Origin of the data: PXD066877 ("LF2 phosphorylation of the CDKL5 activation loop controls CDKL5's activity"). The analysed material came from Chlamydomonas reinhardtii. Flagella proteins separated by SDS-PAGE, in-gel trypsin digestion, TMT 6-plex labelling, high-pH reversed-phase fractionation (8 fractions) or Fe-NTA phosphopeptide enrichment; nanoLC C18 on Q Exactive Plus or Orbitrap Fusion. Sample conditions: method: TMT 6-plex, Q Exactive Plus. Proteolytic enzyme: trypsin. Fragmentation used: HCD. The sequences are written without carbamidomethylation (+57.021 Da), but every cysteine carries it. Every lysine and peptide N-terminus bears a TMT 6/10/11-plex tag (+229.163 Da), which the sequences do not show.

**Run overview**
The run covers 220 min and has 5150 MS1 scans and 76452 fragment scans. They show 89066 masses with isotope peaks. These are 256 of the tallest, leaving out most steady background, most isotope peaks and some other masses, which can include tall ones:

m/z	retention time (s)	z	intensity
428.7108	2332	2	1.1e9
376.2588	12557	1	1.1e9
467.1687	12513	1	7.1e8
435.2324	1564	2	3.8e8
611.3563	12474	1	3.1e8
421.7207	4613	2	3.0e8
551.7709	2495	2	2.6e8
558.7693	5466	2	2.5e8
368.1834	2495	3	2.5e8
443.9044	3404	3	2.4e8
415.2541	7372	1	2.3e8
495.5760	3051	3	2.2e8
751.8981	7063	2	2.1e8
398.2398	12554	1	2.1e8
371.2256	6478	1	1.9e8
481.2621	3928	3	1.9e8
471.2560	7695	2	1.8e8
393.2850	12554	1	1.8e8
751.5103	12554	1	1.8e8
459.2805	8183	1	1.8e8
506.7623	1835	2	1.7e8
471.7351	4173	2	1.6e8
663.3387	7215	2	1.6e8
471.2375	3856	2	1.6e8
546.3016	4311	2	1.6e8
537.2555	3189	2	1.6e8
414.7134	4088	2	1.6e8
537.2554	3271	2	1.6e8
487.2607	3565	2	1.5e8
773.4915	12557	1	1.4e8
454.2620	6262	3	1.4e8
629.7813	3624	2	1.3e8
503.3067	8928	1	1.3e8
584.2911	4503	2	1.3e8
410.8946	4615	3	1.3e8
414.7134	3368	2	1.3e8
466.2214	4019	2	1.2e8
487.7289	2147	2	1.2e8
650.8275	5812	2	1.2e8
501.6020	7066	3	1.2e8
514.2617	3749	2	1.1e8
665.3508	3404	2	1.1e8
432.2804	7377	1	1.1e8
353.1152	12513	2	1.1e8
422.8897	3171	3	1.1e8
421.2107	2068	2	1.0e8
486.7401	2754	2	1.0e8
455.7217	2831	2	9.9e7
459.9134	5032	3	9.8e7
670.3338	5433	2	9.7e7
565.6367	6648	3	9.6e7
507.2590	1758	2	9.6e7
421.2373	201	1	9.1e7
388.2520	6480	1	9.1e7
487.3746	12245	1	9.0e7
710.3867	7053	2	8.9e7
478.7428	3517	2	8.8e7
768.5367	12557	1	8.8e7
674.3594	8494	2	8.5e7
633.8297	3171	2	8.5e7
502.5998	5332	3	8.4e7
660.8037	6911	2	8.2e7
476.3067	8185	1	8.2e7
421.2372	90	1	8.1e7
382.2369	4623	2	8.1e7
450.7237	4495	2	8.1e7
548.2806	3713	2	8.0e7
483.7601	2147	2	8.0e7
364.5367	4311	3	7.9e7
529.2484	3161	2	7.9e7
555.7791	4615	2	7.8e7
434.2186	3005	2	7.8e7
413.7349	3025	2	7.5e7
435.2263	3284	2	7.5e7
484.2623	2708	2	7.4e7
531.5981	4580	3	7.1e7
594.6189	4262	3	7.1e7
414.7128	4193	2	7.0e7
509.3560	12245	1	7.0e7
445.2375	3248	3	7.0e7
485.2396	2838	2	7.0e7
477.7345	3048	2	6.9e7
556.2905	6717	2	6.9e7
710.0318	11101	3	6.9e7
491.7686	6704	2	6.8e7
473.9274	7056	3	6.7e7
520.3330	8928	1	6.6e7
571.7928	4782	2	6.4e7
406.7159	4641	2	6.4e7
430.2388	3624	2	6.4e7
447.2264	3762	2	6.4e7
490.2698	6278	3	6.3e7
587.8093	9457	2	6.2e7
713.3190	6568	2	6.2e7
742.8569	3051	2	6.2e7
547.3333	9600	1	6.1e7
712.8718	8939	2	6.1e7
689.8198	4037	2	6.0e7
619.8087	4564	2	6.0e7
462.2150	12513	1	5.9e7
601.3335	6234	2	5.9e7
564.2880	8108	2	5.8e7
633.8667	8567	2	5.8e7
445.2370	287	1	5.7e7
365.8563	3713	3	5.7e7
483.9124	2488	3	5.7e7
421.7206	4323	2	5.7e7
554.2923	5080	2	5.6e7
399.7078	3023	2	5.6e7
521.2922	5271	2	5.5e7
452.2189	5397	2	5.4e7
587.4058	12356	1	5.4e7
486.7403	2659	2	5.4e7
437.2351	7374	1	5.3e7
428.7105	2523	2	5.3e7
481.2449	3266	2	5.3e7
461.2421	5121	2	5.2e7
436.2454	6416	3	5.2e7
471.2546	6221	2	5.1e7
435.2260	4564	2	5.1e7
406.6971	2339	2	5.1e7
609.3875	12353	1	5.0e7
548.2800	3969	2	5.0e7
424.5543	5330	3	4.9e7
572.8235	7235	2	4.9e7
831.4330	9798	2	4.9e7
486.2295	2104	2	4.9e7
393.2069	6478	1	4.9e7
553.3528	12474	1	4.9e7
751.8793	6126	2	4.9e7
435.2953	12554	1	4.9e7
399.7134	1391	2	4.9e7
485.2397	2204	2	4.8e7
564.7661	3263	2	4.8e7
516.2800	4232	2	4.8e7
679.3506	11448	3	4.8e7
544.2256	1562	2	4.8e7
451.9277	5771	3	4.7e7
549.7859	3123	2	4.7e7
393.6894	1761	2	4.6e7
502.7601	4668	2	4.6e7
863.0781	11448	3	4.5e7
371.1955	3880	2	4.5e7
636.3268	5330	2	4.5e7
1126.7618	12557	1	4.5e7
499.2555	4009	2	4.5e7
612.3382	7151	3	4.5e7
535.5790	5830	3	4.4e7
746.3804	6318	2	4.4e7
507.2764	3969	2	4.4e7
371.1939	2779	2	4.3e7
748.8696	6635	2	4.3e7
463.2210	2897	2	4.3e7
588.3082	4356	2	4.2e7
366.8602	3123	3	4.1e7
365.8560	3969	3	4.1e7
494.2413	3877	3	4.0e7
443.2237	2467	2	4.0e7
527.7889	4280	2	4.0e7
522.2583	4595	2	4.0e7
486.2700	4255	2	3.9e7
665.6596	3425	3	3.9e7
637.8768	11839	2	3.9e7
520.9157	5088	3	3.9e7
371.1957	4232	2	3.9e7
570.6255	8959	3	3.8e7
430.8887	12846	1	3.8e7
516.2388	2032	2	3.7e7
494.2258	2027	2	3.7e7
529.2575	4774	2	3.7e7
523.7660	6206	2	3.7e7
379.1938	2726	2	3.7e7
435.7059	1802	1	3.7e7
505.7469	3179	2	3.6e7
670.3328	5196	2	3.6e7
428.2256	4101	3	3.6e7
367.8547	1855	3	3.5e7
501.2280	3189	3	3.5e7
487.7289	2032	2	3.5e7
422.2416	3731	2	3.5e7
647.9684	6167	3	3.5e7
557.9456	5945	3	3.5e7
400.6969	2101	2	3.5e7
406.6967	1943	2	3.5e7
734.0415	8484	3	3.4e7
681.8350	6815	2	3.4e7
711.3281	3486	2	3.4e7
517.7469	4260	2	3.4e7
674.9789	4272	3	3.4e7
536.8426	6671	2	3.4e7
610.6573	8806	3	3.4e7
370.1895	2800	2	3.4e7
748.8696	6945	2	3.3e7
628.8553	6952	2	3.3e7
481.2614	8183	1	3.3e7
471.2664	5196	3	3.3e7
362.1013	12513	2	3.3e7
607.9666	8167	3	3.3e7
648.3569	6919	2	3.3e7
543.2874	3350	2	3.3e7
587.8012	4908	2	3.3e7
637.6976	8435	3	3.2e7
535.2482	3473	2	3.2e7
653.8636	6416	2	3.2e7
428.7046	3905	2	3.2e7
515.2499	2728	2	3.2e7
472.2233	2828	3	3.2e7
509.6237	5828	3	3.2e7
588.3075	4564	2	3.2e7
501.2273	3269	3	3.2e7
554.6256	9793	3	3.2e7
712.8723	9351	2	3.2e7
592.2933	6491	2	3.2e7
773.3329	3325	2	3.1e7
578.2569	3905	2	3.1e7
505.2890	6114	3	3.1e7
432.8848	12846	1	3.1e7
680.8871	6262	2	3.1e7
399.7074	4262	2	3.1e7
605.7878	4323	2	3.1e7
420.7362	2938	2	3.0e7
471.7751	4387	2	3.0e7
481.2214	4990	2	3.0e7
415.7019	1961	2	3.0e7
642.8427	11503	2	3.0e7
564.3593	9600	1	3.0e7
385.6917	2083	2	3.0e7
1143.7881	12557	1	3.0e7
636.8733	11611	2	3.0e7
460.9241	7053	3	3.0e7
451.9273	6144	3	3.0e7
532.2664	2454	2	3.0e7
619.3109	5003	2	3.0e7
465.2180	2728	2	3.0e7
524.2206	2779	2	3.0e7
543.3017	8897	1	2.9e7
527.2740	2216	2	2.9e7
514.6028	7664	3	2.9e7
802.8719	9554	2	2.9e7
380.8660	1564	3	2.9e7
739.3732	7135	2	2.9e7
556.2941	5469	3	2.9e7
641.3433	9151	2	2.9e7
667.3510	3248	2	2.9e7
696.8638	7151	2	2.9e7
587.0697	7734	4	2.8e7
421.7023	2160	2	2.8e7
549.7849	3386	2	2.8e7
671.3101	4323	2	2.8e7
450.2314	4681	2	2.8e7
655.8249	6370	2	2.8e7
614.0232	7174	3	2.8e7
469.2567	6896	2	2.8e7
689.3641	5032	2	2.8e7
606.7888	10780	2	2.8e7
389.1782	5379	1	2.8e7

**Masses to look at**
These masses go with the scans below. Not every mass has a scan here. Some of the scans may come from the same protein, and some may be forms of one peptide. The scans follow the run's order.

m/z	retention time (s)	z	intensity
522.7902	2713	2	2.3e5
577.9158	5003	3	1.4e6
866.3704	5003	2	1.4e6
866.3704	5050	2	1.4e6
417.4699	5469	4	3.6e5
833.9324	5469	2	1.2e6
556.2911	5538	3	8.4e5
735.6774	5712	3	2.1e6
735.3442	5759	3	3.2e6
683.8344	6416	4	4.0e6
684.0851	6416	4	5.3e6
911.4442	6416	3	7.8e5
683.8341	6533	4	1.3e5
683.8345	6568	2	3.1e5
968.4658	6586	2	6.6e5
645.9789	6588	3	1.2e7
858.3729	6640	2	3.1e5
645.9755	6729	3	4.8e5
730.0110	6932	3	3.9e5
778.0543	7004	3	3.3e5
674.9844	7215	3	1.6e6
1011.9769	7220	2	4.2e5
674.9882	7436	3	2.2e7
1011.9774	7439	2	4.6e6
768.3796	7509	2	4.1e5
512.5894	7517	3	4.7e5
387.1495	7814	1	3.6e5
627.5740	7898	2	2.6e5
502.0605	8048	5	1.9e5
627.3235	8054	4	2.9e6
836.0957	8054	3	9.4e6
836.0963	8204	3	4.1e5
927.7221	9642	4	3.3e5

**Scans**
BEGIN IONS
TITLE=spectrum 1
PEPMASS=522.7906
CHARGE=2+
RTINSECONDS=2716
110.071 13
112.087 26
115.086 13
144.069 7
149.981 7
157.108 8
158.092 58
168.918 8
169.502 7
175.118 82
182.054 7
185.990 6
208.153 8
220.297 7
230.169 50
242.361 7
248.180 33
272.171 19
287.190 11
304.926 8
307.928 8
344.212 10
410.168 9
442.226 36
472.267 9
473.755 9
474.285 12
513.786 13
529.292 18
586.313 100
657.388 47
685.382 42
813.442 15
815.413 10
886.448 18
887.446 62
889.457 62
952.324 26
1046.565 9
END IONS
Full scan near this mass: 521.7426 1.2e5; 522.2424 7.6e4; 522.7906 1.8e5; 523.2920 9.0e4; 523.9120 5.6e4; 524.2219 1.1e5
Fragment assignments: 175.118 (y1), 287.190 (b1), 344.212 (b2), 472.267 (b4), 529.292 (b5), 586.313 (b6), 685.382 (b7), 813.442 (b8), 157.108 (y1-H2O), 158.092 (y1-NH3), 657.388 (a7), 513.786 (precursor-H2O²⁺), 112.087 (immonium R-NH3), 230.169 (cleaved tag)
Match: GGGAGGVQGR
Match probability: 0.90

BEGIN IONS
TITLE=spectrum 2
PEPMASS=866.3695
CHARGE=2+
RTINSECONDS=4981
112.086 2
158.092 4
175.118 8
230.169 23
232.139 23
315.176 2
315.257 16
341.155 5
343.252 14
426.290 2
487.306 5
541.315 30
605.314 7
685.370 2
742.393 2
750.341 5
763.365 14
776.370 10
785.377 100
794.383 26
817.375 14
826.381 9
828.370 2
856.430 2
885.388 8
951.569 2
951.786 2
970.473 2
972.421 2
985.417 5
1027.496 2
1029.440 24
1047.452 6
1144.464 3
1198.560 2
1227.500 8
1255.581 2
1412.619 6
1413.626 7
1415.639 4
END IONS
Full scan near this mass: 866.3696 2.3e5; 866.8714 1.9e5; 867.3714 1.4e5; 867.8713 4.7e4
Fragment assignments: 175.118 (y1), 232.139 (y2), 343.252 (b1), 605.314 (b3), 158.092 (y1-NH3), 315.176 (y3-H3PO4), 828.370 (y12-H3PO4), 885.388 (y13-H3PO4), 972.421 (y14-H3PO4), 1029.440 (y15-H3PO4), 1144.464 (y16-H3PO4), 426.290 (b2-CH4SO), 541.315 (b3-CH4SO), 685.370 (b5-CH4SO), 742.393 (b6-CH4SO), 856.430 (b8-CH4SO), 970.473 (b10-CH4SO), 1027.496 (b11-CH4SO), 1198.560 (b14-CH4SO), 1255.581 (b15-CH4SO), 315.257 (a1), 817.375 (precursor-H3PO4²⁺), 112.086 (immonium R-NH3), 230.169 (cleaved tag)
Match: LM[Oxidation]DGSGGGGGGGGGGT[Phospho]GR
Match probability: 0.95

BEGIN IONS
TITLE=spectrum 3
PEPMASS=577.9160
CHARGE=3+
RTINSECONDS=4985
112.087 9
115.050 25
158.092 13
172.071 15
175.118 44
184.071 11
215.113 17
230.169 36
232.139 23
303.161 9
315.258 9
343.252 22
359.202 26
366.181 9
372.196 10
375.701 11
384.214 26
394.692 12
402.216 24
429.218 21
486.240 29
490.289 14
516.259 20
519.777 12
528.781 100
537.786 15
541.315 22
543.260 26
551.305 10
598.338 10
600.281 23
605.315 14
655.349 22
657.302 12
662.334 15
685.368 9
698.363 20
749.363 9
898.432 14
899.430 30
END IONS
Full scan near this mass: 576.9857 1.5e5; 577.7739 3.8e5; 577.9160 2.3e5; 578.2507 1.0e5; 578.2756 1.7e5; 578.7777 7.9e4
The same neutral mass as scan 2, in a different charge state and at about the same time. The peaks in common include that scan's b1, b3, y1 and y2.
Fragment assignments: 175.118 (y1), 232.139 (y2), 343.252 (b1), 490.289 (b2), 605.315 (b3), 662.334 (b4), 749.363 (b5), 158.092 (y1-NH3), 215.113 (y2-NH3), 372.196 (y4-H3PO4), 429.218 (y5-H3PO4), 486.240 (y6-H3PO4), 543.260 (y7-H3PO4), 600.281 (y8-H3PO4), 657.302 (y9-H3PO4), 541.315 (b3-CH4SO), 598.338 (b4-CH4SO), 685.368 (b5-CH4SO), 315.258 (a1), 172.071 (int. GGG), 112.087 (immonium R-NH3), 230.169 (cleaved tag)
Match: LM[Oxidation]DGSGGGGGGGGGGT[Phospho]GR
Match probability: 0.99

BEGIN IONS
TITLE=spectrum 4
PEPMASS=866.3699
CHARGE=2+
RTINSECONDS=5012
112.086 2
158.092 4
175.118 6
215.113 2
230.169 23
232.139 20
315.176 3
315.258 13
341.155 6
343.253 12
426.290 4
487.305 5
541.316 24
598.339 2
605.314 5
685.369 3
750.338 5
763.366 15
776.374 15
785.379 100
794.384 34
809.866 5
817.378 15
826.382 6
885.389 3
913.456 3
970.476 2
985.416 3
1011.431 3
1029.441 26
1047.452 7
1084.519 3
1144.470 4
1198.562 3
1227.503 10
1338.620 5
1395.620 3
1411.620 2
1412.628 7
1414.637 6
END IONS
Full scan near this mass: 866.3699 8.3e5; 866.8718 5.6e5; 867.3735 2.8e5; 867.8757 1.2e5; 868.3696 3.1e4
Same precursor as scan 2. A modification may sit on another residue here, which would move the fragments between the two sites. The peaks in common include scan 2's b1, b3, y1 and y2.
Fragment assignments: 175.118 (y1), 232.139 (y2), 343.253 (b1), 605.314 (b3), 158.092 (y1-NH3), 215.113 (y2-NH3), 315.176 (y3-H2O), 885.389 (y13-H2O), 1029.441 (y15-H3PO4), 1144.470 (y16-H3PO4), 426.290 (b2-CH4SO), 541.316 (b3-CH4SO), 598.339 (b4-CH4SO), 315.258 (a1), 817.378 (precursor-H3PO4²⁺), 112.086 (immonium R-NH3), 230.169 (cleaved tag)
Match: LM[Oxidation]DGS[Phospho]GGGGGGGGGGTGR
Match probability: 0.50
Other contenders: LM[Oxidation]DGSGGGGGGGGGGT[Phospho]GR (0.35)

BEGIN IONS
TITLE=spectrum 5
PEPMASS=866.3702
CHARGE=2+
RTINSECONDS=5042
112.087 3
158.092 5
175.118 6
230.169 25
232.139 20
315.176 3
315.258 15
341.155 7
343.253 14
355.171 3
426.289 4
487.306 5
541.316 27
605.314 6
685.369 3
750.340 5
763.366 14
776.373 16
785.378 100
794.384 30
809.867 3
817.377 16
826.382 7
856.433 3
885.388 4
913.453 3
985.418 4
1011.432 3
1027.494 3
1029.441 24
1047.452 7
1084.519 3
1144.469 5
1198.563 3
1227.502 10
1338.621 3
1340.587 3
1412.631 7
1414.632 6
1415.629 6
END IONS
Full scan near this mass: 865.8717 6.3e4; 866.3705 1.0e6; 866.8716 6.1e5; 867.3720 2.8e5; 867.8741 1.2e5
The same neutral mass as scan 3, in a different charge state. The peaks in common include scan 3's b1, b3, y1 and y2.
Fragment assignments: 175.118 (y1), 232.139 (y2), 343.253 (b1), 605.314 (b3), 158.092 (y1-NH3), 315.176 (y3-H3PO4), 885.388 (y13-H3PO4), 1029.441 (y15-H3PO4), 1144.469 (y16-H3PO4), 426.289 (b2-CH4SO), 541.316 (b3-CH4SO), 685.369 (b5-CH4SO), 856.433 (b8-CH4SO), 913.453 (b9-CH4SO), 1027.494 (b11-CH4SO), 1084.519 (b12-CH4SO), 1198.563 (b14-CH4SO), 315.258 (a1), 817.377 (precursor-H3PO4²⁺), 112.087 (immonium R-NH3), 230.169 (cleaved tag)
Match: LM[Oxidation]DGSGGGGGGGGGGT[Phospho]GR
Match probability: 0.70
Other contenders: LM[Oxidation]DGS[Phospho]GGGGGGGGGGTGR (0.15)

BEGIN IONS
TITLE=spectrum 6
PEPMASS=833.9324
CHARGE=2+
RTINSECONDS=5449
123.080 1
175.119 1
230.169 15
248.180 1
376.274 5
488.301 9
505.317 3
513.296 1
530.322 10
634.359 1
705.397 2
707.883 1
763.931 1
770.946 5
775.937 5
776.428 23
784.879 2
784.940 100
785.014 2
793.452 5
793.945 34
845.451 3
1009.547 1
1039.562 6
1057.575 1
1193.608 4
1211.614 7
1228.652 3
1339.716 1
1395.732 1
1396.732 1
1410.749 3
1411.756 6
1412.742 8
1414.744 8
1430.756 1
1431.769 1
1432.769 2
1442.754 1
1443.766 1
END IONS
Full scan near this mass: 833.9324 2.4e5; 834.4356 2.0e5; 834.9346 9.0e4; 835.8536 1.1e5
Fragment assignments: 376.274 (y1), 505.317 (y2), 634.359 (y3), 705.397 (y4), 776.428 (y5), 530.322 (b3), 845.451 (y6-H3PO4), 1039.562 (y8-H3PO4), 513.296 (b3-NH3), 793.452 (b6-H3PO4), 1193.608 (b10-H3PO4), 784.940 (precursor-H3PO4²⁺), 230.169 (cleaved tag)
Match: GSRPPS[Phospho]AAEEK
Match probability: 0.99

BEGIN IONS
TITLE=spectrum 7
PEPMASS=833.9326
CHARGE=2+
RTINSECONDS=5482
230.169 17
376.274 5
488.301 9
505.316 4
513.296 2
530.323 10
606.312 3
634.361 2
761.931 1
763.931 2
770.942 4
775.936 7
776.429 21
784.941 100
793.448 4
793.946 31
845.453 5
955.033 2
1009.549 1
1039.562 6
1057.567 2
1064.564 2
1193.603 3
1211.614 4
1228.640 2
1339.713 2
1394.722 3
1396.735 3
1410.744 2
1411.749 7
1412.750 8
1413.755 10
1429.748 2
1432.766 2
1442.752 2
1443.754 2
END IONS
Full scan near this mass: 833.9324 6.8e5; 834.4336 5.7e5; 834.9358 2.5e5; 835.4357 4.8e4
The same precursor as scan 6. The peaks in common include scan 6's b3, y1, y2, y3 and y5.
Fragment assignments: 376.274 (y1), 505.316 (y2), 634.361 (y3), 776.429 (y5), 530.323 (b3), 845.453 (y6-H3PO4), 1039.562 (y8-H3PO4), 513.296 (b3-NH3), 793.448 (b6-H3PO4), 1064.564 (b9-H3PO4), 1193.603 (b10-H3PO4), 784.941 (precursor-H3PO4²⁺), 230.169 (cleaved tag)
Match: GSRPPS[Phospho]AAEEK
Match probability: 0.99

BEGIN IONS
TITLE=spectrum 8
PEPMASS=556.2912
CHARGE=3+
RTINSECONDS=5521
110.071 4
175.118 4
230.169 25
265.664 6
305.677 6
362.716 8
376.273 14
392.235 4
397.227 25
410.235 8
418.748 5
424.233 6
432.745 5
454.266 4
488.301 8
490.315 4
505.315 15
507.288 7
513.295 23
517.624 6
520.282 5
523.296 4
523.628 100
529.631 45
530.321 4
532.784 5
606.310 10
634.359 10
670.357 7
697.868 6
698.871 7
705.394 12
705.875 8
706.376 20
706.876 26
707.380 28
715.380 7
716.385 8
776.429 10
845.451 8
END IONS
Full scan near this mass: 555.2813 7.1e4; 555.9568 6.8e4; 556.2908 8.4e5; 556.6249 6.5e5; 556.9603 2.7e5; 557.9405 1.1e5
The same neutral mass as scan 7, in a different charge state. Recurring here: scan 7's b3, y1, y2, y3 and y5.
Fragment assignments: 376.273 (y1), 505.315 (y2), 634.359 (y3), 705.394 (y4), 776.429 (y5), 530.321 (b3), 265.664 (b3²⁺), 362.716 (b5²⁺), 845.451 (y6-H3PO4), 520.282 (y8-H3PO4²⁺), 513.295 (b3-NH3), 305.677 (b4-NH3²⁺), 397.227 (b6-H3PO4²⁺), 432.745 (b7-H3PO4²⁺), 532.784 (b9-H3PO4²⁺), 523.628 (precursor-H3PO4³⁺), 230.169 (cleaved tag)
Match: GSRPPS[Phospho]AAEEK
Match probability: 0.99

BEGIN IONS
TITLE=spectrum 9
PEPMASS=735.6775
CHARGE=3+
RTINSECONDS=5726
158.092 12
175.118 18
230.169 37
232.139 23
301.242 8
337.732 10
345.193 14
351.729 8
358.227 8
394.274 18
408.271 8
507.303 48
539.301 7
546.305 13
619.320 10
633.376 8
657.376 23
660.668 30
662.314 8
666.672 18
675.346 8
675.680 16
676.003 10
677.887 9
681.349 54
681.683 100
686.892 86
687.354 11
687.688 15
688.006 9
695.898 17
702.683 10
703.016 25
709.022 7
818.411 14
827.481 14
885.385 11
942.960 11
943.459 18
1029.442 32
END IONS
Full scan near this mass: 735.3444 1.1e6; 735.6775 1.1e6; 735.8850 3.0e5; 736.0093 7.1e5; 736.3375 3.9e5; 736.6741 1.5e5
Fragment assignments: 175.118 (y1), 232.139 (y2), 345.193 (b1), 351.729 (b2²⁺), 408.271 (b3²⁺), 539.301 (b5²⁺), 158.092 (y1-NH3), 885.385 (y13-H3PO4), 1029.442 (y15-H3PO4), 702.683 (precursor-H3PO4³⁺), 230.169 (cleaved tag), 703.016 (precursor-H3PO4³⁺ M+1)
Match: DKLM[Oxidation]DGSGGGGGGGGGGT[Phospho]GR at M+1
Match probability: 0.60
Other contenders: DKLM[Oxidation]DGS[Phospho]GGGGGGGGGGTGR at M+1 (0.20)

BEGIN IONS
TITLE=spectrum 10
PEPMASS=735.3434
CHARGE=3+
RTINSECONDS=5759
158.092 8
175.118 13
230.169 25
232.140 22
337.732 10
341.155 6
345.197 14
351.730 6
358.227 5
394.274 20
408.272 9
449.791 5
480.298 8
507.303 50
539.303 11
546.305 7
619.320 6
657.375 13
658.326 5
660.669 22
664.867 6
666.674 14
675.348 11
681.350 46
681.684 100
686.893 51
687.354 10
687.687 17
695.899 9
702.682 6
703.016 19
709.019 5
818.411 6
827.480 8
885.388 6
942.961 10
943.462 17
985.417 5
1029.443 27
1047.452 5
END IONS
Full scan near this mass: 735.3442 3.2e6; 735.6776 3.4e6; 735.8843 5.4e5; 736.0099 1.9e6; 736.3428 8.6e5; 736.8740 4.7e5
Fragment assignments: 175.118 (y1), 232.140 (y2), 345.197 (b1), 351.730 (b2²⁺), 408.272 (b3²⁺), 539.303 (b5²⁺), 158.092 (y1-NH3), 885.388 (y13-H3PO4), 1029.443 (y15-H3PO4), 702.682 (precursor-H3PO4³⁺), 230.169 (cleaved tag)
Match: DKLM[Oxidation]DGSGGGGGGGGGGT[Phospho]GR
Match probability: 0.65
Other contenders: DKLM[Oxidation]DGS[Phospho]GGGGGGGGGGTGR (0.25)

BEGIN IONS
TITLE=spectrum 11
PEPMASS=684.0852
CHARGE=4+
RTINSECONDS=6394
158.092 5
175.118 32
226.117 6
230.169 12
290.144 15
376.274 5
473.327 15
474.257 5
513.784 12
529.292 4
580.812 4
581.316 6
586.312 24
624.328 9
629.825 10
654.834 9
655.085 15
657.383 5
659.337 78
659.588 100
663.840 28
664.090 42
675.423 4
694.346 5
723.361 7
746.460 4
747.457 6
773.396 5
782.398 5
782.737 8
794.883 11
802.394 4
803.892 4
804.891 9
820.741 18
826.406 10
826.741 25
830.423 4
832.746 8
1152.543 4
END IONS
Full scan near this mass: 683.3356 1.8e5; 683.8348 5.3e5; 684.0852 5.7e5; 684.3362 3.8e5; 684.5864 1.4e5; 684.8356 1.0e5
Fragment assignments: 175.118 (y1), 290.144 (y2), 474.257 (y7²⁺), 580.812 (y10²⁺), 624.328 (y11²⁺), 529.292 (b5), 586.312 (b6), 513.784 (b10²⁺), 158.092 (y1-NH3), 723.361 (y13-H3PO4²⁺), 804.891 (y14-H3PO4²⁺), 629.825 (b12-H3PO4²⁺), 694.346 (b13-H3PO4²⁺), 794.883 (b16-H3PO4²⁺), 659.337 (precursor-H3PO4⁴⁺), 230.169 (cleaved tag), 581.316 (y10²⁺ M+1), 659.588 (precursor-H3PO4⁴⁺ M+1)
Match: GGGAGGVQGRYS[Phospho]ESGGVGGGKEDR at M+1
Match probability: 0.90

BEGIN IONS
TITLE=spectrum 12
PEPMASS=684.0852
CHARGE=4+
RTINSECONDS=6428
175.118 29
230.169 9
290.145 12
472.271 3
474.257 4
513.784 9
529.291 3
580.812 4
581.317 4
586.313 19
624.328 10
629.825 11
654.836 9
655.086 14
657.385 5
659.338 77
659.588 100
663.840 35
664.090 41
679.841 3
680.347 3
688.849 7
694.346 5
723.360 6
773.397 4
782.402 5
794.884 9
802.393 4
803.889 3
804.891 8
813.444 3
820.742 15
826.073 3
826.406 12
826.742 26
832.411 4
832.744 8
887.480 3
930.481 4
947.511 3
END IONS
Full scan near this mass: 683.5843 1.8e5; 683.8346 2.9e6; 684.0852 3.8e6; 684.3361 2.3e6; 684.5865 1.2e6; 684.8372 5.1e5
Fragment assignments: 175.118 (y1), 290.145 (y2), 947.511 (y7), 474.257 (y7²⁺), 580.812 (y10²⁺), 624.328 (y11²⁺), 688.849 (y12²⁺), 472.271 (b4), 529.291 (b5), 586.313 (b6), 813.444 (b8), 513.784 (b10²⁺), 930.481 (y7-NH3), 679.841 (y12-H2O²⁺), 723.360 (y13-H3PO4²⁺), 804.891 (y14-H3PO4²⁺), 629.825 (b12-H3PO4²⁺), 694.346 (b13-H3PO4²⁺), 794.884 (b16-H3PO4²⁺), 659.338 (precursor-H3PO4⁴⁺), 230.169 (cleaved tag), 581.317 (y10²⁺ M+1), 659.588 (precursor-H3PO4⁴⁺ M+1), 680.347 (y12-H2O²⁺ M+1)
Match: GGGAGGVQGRYS[Phospho]ESGGVGGGKEDR at M+1
Match probability: 0.99

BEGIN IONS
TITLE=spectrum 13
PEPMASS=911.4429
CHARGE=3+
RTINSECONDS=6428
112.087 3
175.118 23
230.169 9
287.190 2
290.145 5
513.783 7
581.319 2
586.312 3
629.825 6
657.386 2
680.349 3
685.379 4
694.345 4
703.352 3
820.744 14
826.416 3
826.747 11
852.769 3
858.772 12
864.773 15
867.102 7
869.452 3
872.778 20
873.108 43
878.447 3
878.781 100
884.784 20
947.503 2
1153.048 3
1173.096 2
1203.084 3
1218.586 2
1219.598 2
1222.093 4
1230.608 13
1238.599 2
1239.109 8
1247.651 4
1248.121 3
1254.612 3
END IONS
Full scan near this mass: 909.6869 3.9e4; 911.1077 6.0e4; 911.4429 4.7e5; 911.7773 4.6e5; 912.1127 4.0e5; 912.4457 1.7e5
Relative to scan 1, this peptide measures about 1687.74 Da heavier. Recurring here: that scan's b1, b6, b7 and y1.
Fragment assignments: 175.118 (y1), 290.145 (y2), 947.503 (y7), 1247.651 (y11), 287.190 (b1), 586.312 (b6), 685.379 (b7), 513.783 (b10²⁺), 1222.093 (b22²⁺), 629.825 (b12-H3PO4²⁺), 694.345 (b13-H3PO4²⁺), 1173.096 (b22-H3PO4²⁺), 657.386 (a7), 878.781 (precursor-H3PO4³⁺), 112.087 (immonium R-NH3), 230.169 (cleaved tag)
Match: GGGAGGVQGRYS[Phospho]ESGGVGGGKEDR
Match probability: 0.90

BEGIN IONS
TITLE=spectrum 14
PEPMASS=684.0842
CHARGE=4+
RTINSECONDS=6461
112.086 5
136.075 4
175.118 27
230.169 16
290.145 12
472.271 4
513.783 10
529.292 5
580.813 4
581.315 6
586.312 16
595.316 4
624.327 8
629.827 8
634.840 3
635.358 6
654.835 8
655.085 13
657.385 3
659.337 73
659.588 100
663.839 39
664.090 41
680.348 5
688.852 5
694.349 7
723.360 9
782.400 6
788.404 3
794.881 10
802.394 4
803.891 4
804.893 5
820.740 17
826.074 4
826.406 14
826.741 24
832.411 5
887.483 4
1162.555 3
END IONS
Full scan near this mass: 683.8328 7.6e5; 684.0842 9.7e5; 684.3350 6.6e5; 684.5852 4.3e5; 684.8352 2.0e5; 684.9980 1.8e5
Fragment assignments: 175.118 (y1), 290.145 (y2), 580.813 (y10²⁺), 624.327 (y11²⁺), 688.852 (y12²⁺), 472.271 (b4), 529.292 (b5), 586.312 (b6), 513.783 (b10²⁺), 595.316 (b11²⁺), 723.360 (y13-H3PO4²⁺), 804.893 (y14-H3PO4²⁺), 629.827 (b12-H3PO4²⁺), 694.349 (b13-H3PO4²⁺), 794.881 (b16-H3PO4²⁺), 659.337 (precursor-H3PO4⁴⁺), 112.086 (immonium R-NH3), 136.075 (immonium Y), 230.169 (cleaved tag), 581.315 (y10²⁺ M+1), 659.588 (precursor-H3PO4⁴⁺ M+1)
Match: GGGAGGVQGRYS[Phospho]ESGGVGGGKEDR at M+1
Match probability: 0.90

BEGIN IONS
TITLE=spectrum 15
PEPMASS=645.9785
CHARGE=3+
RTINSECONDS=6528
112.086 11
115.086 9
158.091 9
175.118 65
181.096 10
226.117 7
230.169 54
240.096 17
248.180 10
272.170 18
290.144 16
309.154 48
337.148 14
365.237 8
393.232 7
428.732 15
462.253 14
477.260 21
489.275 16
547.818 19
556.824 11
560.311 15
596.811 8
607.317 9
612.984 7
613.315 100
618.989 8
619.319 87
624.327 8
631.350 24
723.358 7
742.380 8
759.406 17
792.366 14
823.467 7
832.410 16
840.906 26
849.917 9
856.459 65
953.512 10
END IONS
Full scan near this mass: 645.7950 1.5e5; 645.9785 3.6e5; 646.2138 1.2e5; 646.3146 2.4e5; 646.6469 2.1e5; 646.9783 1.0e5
Fragment assignments: 175.118 (y1), 290.144 (y2), 624.327 (y11²⁺), 393.232 (b1), 158.091 (y1-NH3), 759.406 (y4-NH3), 723.358 (y13-H3PO4²⁺), 462.253 (b2-H3PO4), 792.366 (b6-H3PO4), 832.410 (b13-H3PO4²⁺), 365.237 (a1), 613.315 (precursor-H3PO4³⁺), 112.086 (immonium R-NH3), 230.169 (cleaved tag)
Match: YS[Phospho]ESGGVGGGKEDR
Match probability: 0.85
Other contenders: YSES[Phospho]GGVGGGKEDR (0.05)

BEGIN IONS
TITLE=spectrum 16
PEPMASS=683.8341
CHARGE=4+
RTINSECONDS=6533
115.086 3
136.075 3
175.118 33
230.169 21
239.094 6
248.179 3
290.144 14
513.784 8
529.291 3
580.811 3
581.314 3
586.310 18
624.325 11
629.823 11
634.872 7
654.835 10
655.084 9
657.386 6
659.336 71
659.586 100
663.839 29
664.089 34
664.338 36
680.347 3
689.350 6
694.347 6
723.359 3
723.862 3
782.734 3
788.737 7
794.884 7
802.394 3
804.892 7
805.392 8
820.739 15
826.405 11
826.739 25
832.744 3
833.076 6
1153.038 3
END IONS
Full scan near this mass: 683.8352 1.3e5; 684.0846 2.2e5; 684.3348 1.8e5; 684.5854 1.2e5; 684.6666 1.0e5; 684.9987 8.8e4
Same neutral mass as scan 13, at another charge, but 2 min later. Recurring here: scan 13's b6, b10²⁺, y1 and y2.
Fragment assignments: 175.118 (y1), 290.144 (y2), 580.811 (y10²⁺), 624.325 (y11²⁺), 529.291 (b5), 586.310 (b6), 513.784 (b10²⁺), 723.359 (y13-H3PO4²⁺), 804.892 (y14-H3PO4²⁺), 629.823 (b12-H3PO4²⁺), 694.347 (b13-H3PO4²⁺), 794.884 (b16-H3PO4²⁺), 659.336 (precursor-H3PO4⁴⁺), 136.075 (immonium Y), 230.169 (cleaved tag), 581.314 (y10²⁺ M+1), 659.586 (precursor-H3PO4⁴⁺ M+1), 723.862 (y13-H3PO4²⁺ M+1), 805.392 (y14-H3PO4²⁺ M+1)
Match: GGGAGGVQGRYS[Phospho]ESGGVGGGKEDR
Match probability: 0.90

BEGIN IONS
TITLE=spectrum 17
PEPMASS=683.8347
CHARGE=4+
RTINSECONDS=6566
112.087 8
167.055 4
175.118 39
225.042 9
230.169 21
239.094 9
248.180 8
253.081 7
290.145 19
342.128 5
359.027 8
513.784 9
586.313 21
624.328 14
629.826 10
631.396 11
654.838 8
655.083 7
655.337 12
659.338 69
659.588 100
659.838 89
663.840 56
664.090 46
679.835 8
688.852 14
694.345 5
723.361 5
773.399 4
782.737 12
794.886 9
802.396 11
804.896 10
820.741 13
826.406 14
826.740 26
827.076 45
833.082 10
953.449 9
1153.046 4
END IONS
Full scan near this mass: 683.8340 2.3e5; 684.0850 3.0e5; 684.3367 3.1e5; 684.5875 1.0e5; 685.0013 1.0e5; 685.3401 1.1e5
The same precursor as scan 16. The peaks in common include that scan's b6, b10²⁺, y1, y2 and y11²⁺.
Fragment assignments: 175.118 (y1), 290.145 (y2), 624.328 (y11²⁺), 688.852 (y12²⁺), 586.313 (b6), 513.784 (b10²⁺), 723.361 (y13-H3PO4²⁺), 804.896 (y14-H3PO4²⁺), 629.826 (b12-H3PO4²⁺), 694.345 (b13-H3PO4²⁺), 794.886 (b16-H3PO4²⁺), 659.338 (precursor-H3PO4⁴⁺), 112.087 (immonium R-NH3), 230.169 (cleaved tag), 659.588 (precursor-H3PO4⁴⁺ M+1), 659.838 (precursor-H3PO4⁴⁺ M+2)
Match: GGGAGGVQGRYS[Phospho]ESGGVGGGKEDR
Match probability: 0.85

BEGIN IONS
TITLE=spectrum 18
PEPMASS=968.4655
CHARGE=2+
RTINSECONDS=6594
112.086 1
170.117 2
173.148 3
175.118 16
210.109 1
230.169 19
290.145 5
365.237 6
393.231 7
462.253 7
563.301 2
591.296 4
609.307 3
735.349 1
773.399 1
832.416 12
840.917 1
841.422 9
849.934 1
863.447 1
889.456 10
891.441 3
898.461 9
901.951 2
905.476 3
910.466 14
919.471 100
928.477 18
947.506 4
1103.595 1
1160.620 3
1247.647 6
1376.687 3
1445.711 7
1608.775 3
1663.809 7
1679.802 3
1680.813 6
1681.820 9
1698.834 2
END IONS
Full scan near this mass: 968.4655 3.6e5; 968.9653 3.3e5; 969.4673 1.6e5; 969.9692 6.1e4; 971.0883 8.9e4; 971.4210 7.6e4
The same neutral mass as scan 15, in a different charge state. Recurring here: that scan's b1, y1 and y2.
Fragment assignments: 175.118 (y1), 290.145 (y2), 947.506 (y7), 1103.595 (y9), 1160.620 (y10), 1247.647 (y11), 1376.687 (y12), 393.231 (b1), 1445.711 (y13-H3PO4), 462.253 (b2-H3PO4), 591.296 (b3-H3PO4), 735.349 (b5-H3PO4), 891.441 (b7-H3PO4), 832.416 (b13-H3PO4²⁺), 365.237 (a1), 919.471 (precursor-H3PO4²⁺), 112.086 (immonium R-NH3), 230.169 (cleaved tag)
Match: YS[Phospho]ESGGVGGGKEDR
Match probability: 0.98

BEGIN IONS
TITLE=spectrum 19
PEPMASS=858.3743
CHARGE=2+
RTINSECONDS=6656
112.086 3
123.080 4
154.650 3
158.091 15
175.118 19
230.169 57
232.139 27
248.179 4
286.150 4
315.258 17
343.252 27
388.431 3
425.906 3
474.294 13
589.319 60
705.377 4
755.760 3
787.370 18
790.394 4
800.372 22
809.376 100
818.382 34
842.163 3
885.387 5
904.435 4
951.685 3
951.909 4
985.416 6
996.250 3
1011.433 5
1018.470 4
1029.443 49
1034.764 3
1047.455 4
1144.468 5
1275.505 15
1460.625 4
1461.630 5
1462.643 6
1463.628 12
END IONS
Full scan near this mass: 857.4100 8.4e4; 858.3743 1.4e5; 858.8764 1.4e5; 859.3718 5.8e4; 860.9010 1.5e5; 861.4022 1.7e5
Relative to scan 2, this peptide measures about 15.99 Da lighter. Shared peaks include scan 2's b1, y1 and y2. Shifted by that mass: scan 2's b3 to 589.319.
Fragment assignments: 175.118 (y1), 232.139 (y2), 343.252 (b1), 474.294 (b2), 589.319 (b3), 790.394 (b6), 904.435 (b8), 1018.470 (b10), 158.091 (y1-NH3), 885.387 (y13-H3PO4), 1029.443 (y15-H3PO4), 1144.468 (y16-H3PO4), 1275.505 (y17-H3PO4), 315.258 (a1), 809.376 (precursor-H3PO4²⁺), 112.086 (immonium R-NH3), 230.169 (cleaved tag)
Match: LMDGSGGGGGGGGGGT[Phospho]GR
Match probability: 0.99

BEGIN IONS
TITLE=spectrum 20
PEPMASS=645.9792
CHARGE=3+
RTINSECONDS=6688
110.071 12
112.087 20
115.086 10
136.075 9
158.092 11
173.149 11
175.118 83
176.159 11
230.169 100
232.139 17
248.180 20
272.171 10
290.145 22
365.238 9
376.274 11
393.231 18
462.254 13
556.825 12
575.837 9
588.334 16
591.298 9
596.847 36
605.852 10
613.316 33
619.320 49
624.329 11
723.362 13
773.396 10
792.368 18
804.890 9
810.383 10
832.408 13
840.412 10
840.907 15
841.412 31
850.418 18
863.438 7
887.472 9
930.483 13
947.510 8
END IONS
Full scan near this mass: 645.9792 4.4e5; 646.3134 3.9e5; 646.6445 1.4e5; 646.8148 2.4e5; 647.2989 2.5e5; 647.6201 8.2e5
Same neutral mass as scan 18, in a different charge state, but 2 min later. The peaks in common include scan 18's b1, y1, y2 and y7.
Fragment assignments: 175.118 (y1), 290.145 (y2), 947.510 (y7), 624.329 (y11²⁺), 393.231 (b1), 158.092 (y1-NH3), 930.483 (y7-NH3), 723.362 (y13-H3PO4²⁺), 462.254 (b2-H3PO4), 591.298 (b3-H3PO4), 792.368 (b6-H3PO4), 365.238 (a1), 613.316 (precursor-H3PO4³⁺), 112.087 (immonium R-NH3), 136.075 (immonium Y), 230.169 (cleaved tag)
Match: YS[Phospho]ESGGVGGGKEDR
Match probability: 0.98

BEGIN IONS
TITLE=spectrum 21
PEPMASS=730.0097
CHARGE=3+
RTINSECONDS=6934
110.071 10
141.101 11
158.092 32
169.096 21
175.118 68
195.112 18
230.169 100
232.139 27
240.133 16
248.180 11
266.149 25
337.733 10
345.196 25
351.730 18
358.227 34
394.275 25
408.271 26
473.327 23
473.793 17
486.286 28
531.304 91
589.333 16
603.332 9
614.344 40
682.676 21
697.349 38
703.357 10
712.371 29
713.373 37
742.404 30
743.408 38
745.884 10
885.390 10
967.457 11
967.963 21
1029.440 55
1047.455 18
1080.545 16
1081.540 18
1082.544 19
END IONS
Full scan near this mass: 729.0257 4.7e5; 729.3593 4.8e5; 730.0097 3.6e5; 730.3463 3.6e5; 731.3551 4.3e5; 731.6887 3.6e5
Fragment assignments: 175.118 (y1), 232.139 (y2), 345.196 (b1), 351.730 (b2²⁺), 408.271 (b3²⁺), 473.793 (b4²⁺), 531.304 (b5²⁺), 603.332 (b7²⁺), 745.884 (b12²⁺), 158.092 (y1-NH3), 885.390 (y13-H3PO4), 1029.440 (y15-H3PO4), 697.349 (precursor-H3PO4³⁺), 230.169 (cleaved tag)
Match: DKLMDGSGGGGGGGGGGT[Phospho]GR
Match probability: 0.90

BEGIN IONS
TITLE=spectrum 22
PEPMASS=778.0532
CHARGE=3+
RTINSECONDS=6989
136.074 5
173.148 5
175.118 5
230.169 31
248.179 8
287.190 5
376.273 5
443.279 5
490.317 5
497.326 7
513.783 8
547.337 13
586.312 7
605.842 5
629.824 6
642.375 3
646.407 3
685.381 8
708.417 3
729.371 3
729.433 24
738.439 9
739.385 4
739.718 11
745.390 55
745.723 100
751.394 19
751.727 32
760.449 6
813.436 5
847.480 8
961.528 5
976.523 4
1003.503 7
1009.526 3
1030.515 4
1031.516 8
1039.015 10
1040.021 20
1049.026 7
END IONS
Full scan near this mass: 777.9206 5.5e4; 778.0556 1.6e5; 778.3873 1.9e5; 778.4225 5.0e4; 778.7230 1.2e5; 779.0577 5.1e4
Relative to scan 13, this peptide measures about 400.17 Da lighter. Shared peaks include that scan's b1, b6, b7 and b10²⁺. Moved by the same mass: that scan's y7 to 547.337 (y4 here), y11 to 847.480 (y8 here).
Fragment assignments: 376.273 (y1), 490.317 (y3), 547.337 (y4), 646.407 (y5), 760.449 (y7), 847.480 (y8), 976.523 (y9), 287.190 (b1), 586.312 (b6), 685.381 (b7), 813.436 (b8), 513.783 (b10²⁺), 1009.526 (b10-NH3), 629.824 (b12-H3PO4²⁺), 745.390 (precursor-H3PO4³⁺), 136.074 (immonium Y), 230.169 (cleaved tag), 745.723 (precursor-H3PO4³⁺ M+1)
Match: GGGAGGVQGRYS[Phospho]ESGGVGGGK
Match probability: 0.95

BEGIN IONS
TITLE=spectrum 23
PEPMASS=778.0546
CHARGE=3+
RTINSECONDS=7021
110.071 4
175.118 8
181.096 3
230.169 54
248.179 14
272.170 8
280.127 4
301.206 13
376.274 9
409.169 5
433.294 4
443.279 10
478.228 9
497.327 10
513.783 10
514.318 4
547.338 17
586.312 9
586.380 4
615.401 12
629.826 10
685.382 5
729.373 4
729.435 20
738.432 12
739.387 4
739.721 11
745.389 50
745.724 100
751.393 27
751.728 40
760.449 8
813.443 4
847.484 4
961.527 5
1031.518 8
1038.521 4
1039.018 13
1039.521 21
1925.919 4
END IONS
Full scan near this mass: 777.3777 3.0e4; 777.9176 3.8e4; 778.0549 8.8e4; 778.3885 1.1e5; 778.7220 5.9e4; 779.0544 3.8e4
The same precursor as scan 22. The peaks in common include that scan's b6, b7, b8, b10²⁺, y1, y4, y7 and y8.
Fragment assignments: 376.274 (y1), 433.294 (y2), 547.338 (y4), 760.449 (y7), 847.484 (y8), 586.312 (b6), 685.382 (b7), 813.443 (b8), 513.783 (b10²⁺), 629.826 (b12-H3PO4²⁺), 745.389 (precursor-H3PO4³⁺), 230.169 (cleaved tag), 745.724 (precursor-H3PO4³⁺ M+1)
Match: GGGAGGVQGRYS[Phospho]ESGGVGGGK
Match probability: 0.95

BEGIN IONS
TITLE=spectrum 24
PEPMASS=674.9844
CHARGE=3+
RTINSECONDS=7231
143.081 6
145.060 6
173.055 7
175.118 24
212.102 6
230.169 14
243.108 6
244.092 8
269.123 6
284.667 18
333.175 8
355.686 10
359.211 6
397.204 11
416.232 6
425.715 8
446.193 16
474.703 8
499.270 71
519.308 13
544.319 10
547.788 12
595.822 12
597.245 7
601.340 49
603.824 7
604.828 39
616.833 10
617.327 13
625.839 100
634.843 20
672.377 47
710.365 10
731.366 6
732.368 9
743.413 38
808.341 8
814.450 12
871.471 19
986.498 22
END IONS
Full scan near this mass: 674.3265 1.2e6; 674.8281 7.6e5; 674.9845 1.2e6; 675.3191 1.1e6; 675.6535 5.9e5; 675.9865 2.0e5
Fragment assignments: 175.118 (y1), 544.319 (y6), 601.340 (y7), 672.377 (y8), 743.413 (y9), 814.450 (y10), 871.471 (y11), 986.498 (y12), 359.211 (b1), 416.232 (b2), 597.245 (b3), 808.341 (b5), 499.270 (b3-H3PO4), 710.365 (b5-H3PO4), 143.081 (int. AA), 145.060 (int. DG-CO), 173.055 (int. DG), 212.102 (int. PN), 243.108 (int. AGGG), 244.092 (int. GAD), 230.169 (cleaved tag)
Match: EGT[Phospho]PNTGADGAAAGGGALAR
Match probability: 0.99

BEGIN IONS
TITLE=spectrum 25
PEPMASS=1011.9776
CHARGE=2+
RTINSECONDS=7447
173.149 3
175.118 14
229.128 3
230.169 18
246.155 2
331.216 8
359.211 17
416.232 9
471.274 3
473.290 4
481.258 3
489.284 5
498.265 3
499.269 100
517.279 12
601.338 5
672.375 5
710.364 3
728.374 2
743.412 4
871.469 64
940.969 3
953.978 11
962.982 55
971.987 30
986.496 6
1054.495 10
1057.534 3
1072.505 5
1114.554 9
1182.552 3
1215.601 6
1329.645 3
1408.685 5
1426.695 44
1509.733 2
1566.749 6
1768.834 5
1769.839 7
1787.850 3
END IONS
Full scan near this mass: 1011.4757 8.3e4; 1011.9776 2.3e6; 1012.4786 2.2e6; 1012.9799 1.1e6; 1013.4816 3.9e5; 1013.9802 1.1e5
The same neutral mass as scan 24, at another charge, but 4 min later. Shared peaks include that scan's b1, b2, y1, y7, y8, y9, y11 and y12.
Fragment assignments: 175.118 (y1), 246.155 (y2), 601.338 (y7), 672.375 (y8), 743.412 (y9), 871.469 (y11), 986.496 (y12), 1057.534 (y13), 1114.554 (y14), 1215.601 (y15), 1329.645 (y16), 1426.695 (y17), 359.211 (b1), 416.232 (b2), 229.128 (y2-NH3), 1408.685 (y17-H2O), 1509.733 (y18-H3PO4), 499.269 (b3-H3PO4), 710.364 (b5-H3PO4), 1054.495 (b9-H3PO4), 1182.552 (b11-H3PO4), 331.216 (a1), 962.982 (precursor-H3PO4²⁺), 230.169 (cleaved tag)
Match: EGT[Phospho]PNTGADGAAAGGGALAR
Match probability: 0.90
Other contenders: EGTPNT[Phospho]GADGAAAGGGALAR (0.10)

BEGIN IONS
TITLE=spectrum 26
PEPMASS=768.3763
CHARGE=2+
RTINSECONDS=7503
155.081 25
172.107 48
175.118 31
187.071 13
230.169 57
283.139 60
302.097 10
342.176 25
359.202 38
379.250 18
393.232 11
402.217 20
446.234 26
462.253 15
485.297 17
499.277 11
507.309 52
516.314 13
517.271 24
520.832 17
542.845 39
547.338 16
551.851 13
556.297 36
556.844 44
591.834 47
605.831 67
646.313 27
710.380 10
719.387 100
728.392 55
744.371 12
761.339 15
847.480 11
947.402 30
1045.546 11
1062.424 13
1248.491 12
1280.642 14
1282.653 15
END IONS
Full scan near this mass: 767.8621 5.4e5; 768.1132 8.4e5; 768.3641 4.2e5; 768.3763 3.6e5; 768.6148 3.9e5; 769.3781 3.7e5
Relative to scan 18, this peptide measures about 400.18 Da lighter. The peaks in common include that scan's b1. Moved by the same mass: that scan's y7 to 547.338 (y4 here), y11 to 847.480 (y8 here).
Fragment assignments: 547.338 (y4), 847.480 (y8), 393.232 (b1), 1045.546 (y10-H3PO4), 462.253 (b2-H3PO4), 719.387 (precursor-H3PO4²⁺), 230.169 (cleaved tag)
Match: YS[Phospho]ESGGVGGGK
Match probability: 0.90

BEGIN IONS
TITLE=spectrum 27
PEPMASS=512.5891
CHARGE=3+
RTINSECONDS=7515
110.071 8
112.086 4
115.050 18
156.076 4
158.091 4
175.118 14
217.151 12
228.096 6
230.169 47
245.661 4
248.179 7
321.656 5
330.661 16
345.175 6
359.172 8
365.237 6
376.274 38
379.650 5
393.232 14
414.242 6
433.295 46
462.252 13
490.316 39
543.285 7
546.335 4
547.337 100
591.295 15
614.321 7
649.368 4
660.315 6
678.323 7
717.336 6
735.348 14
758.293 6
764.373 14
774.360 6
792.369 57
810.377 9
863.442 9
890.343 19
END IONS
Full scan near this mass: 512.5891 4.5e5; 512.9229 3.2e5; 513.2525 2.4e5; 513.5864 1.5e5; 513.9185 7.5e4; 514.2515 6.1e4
Against scan 22, the neutral mass is about 796.39 Da lighter. Shared peaks include scan 22's y1, y3 and y4.
Fragment assignments: 376.274 (y1), 433.295 (y2), 217.151 (y2²⁺), 490.316 (y3), 245.661 (y3²⁺), 547.337 (y4), 393.232 (b1), 890.343 (b6), 462.252 (b2-H3PO4), 591.295 (b3-H3PO4), 678.323 (b4-H3PO4), 758.293 (b4-H2O), 735.348 (b5-H3PO4), 792.369 (b6-H3PO4), 365.237 (a1), 115.050 (int. GG), 230.169 (cleaved tag)
Match: YS[Phospho]ESGGVGGGK
Match probability: 0.98

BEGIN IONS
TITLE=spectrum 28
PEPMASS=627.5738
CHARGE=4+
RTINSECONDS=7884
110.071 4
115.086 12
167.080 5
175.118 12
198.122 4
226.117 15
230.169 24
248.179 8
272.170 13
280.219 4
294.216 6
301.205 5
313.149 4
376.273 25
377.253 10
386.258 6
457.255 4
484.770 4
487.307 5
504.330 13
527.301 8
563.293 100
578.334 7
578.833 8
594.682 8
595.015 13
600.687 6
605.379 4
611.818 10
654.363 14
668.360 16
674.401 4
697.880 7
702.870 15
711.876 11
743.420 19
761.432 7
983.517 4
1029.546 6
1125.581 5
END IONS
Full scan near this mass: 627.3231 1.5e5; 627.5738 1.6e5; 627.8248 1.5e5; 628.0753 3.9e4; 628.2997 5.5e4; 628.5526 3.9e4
Fragment assignments: 376.273 (y1), 504.330 (y2), 605.379 (y3), 457.255 (b8²⁺), 1125.581 (b10), 563.293 (b10²⁺), 611.818 (b11²⁺), 668.360 (b12²⁺), 711.876 (b13²⁺), 487.307 (y2-NH3), 674.401 (y4-H3PO4), 761.432 (y5-H3PO4), 702.870 (b13-H2O²⁺), 198.122 (int. PQ-CO), 226.117 (int. PQ), 313.149 (int. SPQ), 230.169 (cleaved tag)
Match: SSARPGAGPDPLSPQSS[Phospho]TQK at M+1
Match probability: 0.45
Other contenders: SSARPGAGPDPLSPQS[Phospho]STQK at M+1 (0.25); SSARPGAGPDPLS[Phospho]PQSSTQK at M+1 (0.25)

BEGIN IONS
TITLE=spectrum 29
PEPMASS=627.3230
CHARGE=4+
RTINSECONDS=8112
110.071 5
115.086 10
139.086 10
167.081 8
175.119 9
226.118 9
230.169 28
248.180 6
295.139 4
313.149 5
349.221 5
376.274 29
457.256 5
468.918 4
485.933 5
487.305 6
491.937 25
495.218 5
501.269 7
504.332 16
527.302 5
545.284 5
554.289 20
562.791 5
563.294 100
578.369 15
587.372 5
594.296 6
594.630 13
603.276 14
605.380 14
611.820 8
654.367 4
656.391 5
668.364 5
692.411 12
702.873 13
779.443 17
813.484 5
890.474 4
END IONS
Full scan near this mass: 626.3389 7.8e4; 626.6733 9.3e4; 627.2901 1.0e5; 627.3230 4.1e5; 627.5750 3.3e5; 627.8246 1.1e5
Fragment assignments: 376.274 (y1), 504.332 (y2), 605.380 (y3), 692.411 (y4), 779.443 (y5), 457.256 (b8²⁺), 563.294 (b10²⁺), 611.820 (b11²⁺), 668.364 (b12²⁺), 487.305 (y2-NH3), 587.372 (y3-H2O), 890.474 (y6-NH3), 554.289 (b10-H2O²⁺), 702.873 (b13-H3PO4²⁺), 226.118 (int. PQ), 295.139 (int. PQS-H2O), 313.149 (int. PQS), 495.218 (int. PGAGPD), 230.169 (cleaved tag)
Match: SSARPGAGPDPLS[Phospho]PQSSTQK
Match probability: 0.95

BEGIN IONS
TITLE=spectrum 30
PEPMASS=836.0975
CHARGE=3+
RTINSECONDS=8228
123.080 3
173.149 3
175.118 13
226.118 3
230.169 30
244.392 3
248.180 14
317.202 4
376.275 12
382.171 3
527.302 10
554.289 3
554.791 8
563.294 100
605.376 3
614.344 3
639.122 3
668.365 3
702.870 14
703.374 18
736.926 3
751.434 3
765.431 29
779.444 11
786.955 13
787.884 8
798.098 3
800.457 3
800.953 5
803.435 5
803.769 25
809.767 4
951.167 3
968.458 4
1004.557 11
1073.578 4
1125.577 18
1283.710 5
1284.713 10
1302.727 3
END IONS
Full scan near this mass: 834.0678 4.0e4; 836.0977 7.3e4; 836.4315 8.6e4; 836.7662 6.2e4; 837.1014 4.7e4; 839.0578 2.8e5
The same neutral mass as scan 29, at another charge, but 2 min later. The peaks in common include scan 29's b10²⁺, b12²⁺, y1, y3 and y5.
Fragment assignments: 376.275 (y1), 605.376 (y3), 779.444 (y5), 1004.557 (y7), 317.202 (b1), 1125.577 (b10), 563.294 (b10²⁺), 668.365 (b12²⁺), 1073.578 (y8-H3PO4), 1283.710 (y10-H3PO4), 614.344 (b4-NH3), 554.289 (b10-H2O²⁺), 702.870 (b13-H3PO4²⁺), 803.435 (precursor-H3PO4³⁺), 226.118 (int. PQ), 230.169 (cleaved tag), 703.374 (b13-H3PO4²⁺ M+1)
Match: SSARPGAGPDPLS[Phospho]PQSSTQK
Match probability: 0.90

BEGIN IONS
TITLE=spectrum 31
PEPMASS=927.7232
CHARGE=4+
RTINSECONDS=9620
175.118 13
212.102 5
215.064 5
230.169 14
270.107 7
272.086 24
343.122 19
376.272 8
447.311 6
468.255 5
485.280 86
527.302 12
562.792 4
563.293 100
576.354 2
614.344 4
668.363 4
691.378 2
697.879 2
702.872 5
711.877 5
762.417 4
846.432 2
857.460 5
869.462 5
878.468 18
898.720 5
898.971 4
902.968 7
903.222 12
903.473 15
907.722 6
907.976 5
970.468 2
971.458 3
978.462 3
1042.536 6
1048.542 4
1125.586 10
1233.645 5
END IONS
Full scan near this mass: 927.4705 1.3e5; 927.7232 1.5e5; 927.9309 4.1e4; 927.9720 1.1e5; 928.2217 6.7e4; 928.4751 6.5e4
Fragment assignments: 175.118 (y1), 485.280 (y4), 978.462 (y8), 903.473 (y13²⁺), 1125.586 (b10), 563.293 (b10²⁺), 668.363 (b12²⁺), 468.255 (y4-NH3), 614.344 (b4-NH3), 702.872 (b13-H3PO4²⁺), 902.968 (precursor-H3PO4⁴⁺), 212.102 (int. PN), 270.107 (int. GPD), 230.169 (cleaved tag), 903.222 (precursor-H3PO4⁴⁺ M+1)
Match: SSARPGAGPDPLS[Phospho]PQSSTQKLQYNTDPNVR at M+1
Match probability: 0.30
Other contenders: SSARPGAGPDPLSPQSS[Phospho]TQKLQYNTDPNVR at M+1 (0.15); SSARPGAGPDPLSPQS[Phospho]STQKLQYNTDPNVR at M+1 (0.05)

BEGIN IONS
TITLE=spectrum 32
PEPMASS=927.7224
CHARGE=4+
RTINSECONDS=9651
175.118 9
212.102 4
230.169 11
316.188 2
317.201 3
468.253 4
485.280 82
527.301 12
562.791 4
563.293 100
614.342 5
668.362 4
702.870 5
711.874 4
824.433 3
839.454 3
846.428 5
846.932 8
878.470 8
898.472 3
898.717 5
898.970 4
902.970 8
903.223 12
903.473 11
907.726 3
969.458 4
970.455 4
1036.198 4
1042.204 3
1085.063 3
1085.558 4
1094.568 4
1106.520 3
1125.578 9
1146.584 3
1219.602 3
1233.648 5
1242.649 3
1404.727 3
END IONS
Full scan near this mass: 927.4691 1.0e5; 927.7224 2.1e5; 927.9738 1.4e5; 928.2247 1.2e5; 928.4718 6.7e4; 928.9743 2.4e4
Fragment assignments: 175.118 (y1), 485.280 (y4), 1106.520 (y9), 1219.602 (y10), 317.201 (b1), 316.188 (b4²⁺), 1125.578 (b10), 563.293 (b10²⁺), 668.362 (b12²⁺), 711.874 (b13²⁺), 824.433 (b15²⁺), 468.253 (y4-NH3), 1242.649 (y20-H3PO4²⁺), 614.342 (b4-NH3), 839.454 (b7-NH3), 1404.727 (b13-H2O), 702.870 (b13-H2O²⁺), 902.970 (precursor-H3PO4⁴⁺), 212.102 (int. PN), 230.169 (cleaved tag), 903.223 (precursor-H3PO4⁴⁺ M+1), 903.473 (precursor-H3PO4⁴⁺ M+2)
Match: SSARPGAGPDPLSPQSS[Phospho]TQKLQYNTDPNVR at M+1
Match probability: 0.35
Other contenders: SSARPGAGPDPLS[Phospho]PQSSTQKLQYNTDPNVR at M+1 (0.25); SSARPGAGPDPLSPQS[Phospho]STQKLQYNTDPNVR at M+1 (0.20); SSARPGAGPDPLSPQSST[Phospho]QKLQYNTDPNVR at M+1 (0.10)

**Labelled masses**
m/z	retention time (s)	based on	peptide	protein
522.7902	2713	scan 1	GGGAGGVQGR	Uncharacterized protein (A8IFZ1)
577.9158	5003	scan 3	LM[Oxidation]DGSGGGGGGGGGGT[Phospho]GR	Uncharacterized protein (A8IFZ1)
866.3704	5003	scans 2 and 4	LM[Oxidation]DGSGGGGGGGGGGT[Phospho]GR	Uncharacterized protein (A8IFZ1)
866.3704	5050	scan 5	LM[Oxidation]DGSGGGGGGGGGGT[Phospho]GR (site uncertain)	Uncharacterized protein (A8IFZ1)
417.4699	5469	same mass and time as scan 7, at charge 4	GSRPPS[Phospho]AAEEK	Uncharacterized protein (A8IFZ1)
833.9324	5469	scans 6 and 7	GSRPPS[Phospho]AAEEK	Uncharacterized protein (A8IFZ1)
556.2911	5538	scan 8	GSRPPS[Phospho]AAEEK	Uncharacterized protein (A8IFZ1)
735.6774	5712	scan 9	DKLM[Oxidation]DGSGGGGGGGGGGT[Phospho]GR at M+1 (uncertain)	Uncharacterized protein (A8IFZ1), if the peptide is right
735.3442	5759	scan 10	DKLM[Oxidation]DGSGGGGGGGGGGT[Phospho]GR (site uncertain)	Uncharacterized protein (A8IFZ1)
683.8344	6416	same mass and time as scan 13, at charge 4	GGGAGGVQGRYS[Phospho]ESGGVGGGKEDR	Uncharacterized protein (A8IFZ1)
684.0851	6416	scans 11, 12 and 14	GGGAGGVQGRYS[Phospho]ESGGVGGGKEDR at M+1	Uncharacterized protein (A8IFZ1)
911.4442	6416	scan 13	GGGAGGVQGRYS[Phospho]ESGGVGGGKEDR	Uncharacterized protein (A8IFZ1)
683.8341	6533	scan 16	GGGAGGVQGRYS[Phospho]ESGGVGGGKEDR	Uncharacterized protein (A8IFZ1)
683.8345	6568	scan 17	GGGAGGVQGRYS[Phospho]ESGGVGGGKEDR	Uncharacterized protein (A8IFZ1)
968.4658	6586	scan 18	YS[Phospho]ESGGVGGGKEDR	Uncharacterized protein (A8IFZ1)
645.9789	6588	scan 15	YS[Phospho]ESGGVGGGKEDR (site uncertain)	Uncharacterized protein (A8IFZ1)
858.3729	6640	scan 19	LMDGSGGGGGGGGGGT[Phospho]GR	Uncharacterized protein (A8IFZ1)
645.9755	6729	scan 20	YS[Phospho]ESGGVGGGKEDR	Uncharacterized protein (A8IFZ1)
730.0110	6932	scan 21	DKLMDGSGGGGGGGGGGT[Phospho]GR	Uncharacterized protein (A8IFZ1)
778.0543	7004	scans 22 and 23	GGGAGGVQGRYS[Phospho]ESGGVGGGK	Uncharacterized protein (A8IFZ1)
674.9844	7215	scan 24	EGT[Phospho]PNTGADGAAAGGGALAR	Uncharacterized protein (A8IFZ1)
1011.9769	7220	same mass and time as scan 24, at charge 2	EGT[Phospho]PNTGADGAAAGGGALAR	Uncharacterized protein (A8IFZ1)
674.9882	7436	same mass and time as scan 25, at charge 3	EGT[Phospho]PNTGADGAAAGGGALAR (site uncertain)	Uncharacterized protein (A8IFZ1)
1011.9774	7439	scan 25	EGT[Phospho]PNTGADGAAAGGGALAR (site uncertain)	Uncharacterized protein (A8IFZ1)
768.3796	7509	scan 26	YS[Phospho]ESGGVGGGK	Uncharacterized protein (A8IFZ1)
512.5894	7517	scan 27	YS[Phospho]ESGGVGGGK	Uncharacterized protein (A8IFZ1)
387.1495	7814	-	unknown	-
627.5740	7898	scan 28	SSARPGAGPDPLSPQSS[Phospho]TQK at M+1 (site uncertain)	Uncharacterized protein (A8IFZ1)
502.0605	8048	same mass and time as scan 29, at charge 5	SSARPGAGPDPLS[Phospho]PQSSTQK	Uncharacterized protein (A8IFZ1)
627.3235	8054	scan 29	SSARPGAGPDPLS[Phospho]PQSSTQK	Uncharacterized protein (A8IFZ1)
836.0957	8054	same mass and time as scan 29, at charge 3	SSARPGAGPDPLS[Phospho]PQSSTQK	Uncharacterized protein (A8IFZ1)
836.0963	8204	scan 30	SSARPGAGPDPLS[Phospho]PQSSTQK	Uncharacterized protein (A8IFZ1)
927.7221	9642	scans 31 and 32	SSARPGAGPDPLSPQSS[Phospho]TQKLQYNTDPNVR at M+1 (site uncertain)	Uncharacterized protein (A8IFZ1)

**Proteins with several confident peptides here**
- Scans 1, 2, 3, 4, 5, 6, 7, 8, 10, 11, 12, 13, 14, 15, 16, 17, 18, 19, 20, 21, 22, 23, 24, 25, 26, 27, 28, 29, 30 and 32: 11 peptides of Uncharacterized protein (CHLRE_03g161550v5, A8IFZ1). These scans cover residues 493-503, 762-781, 817-840, 925-944 and 1006-1035 of its 1122 residues. Scans 9 and 31 may belong here too.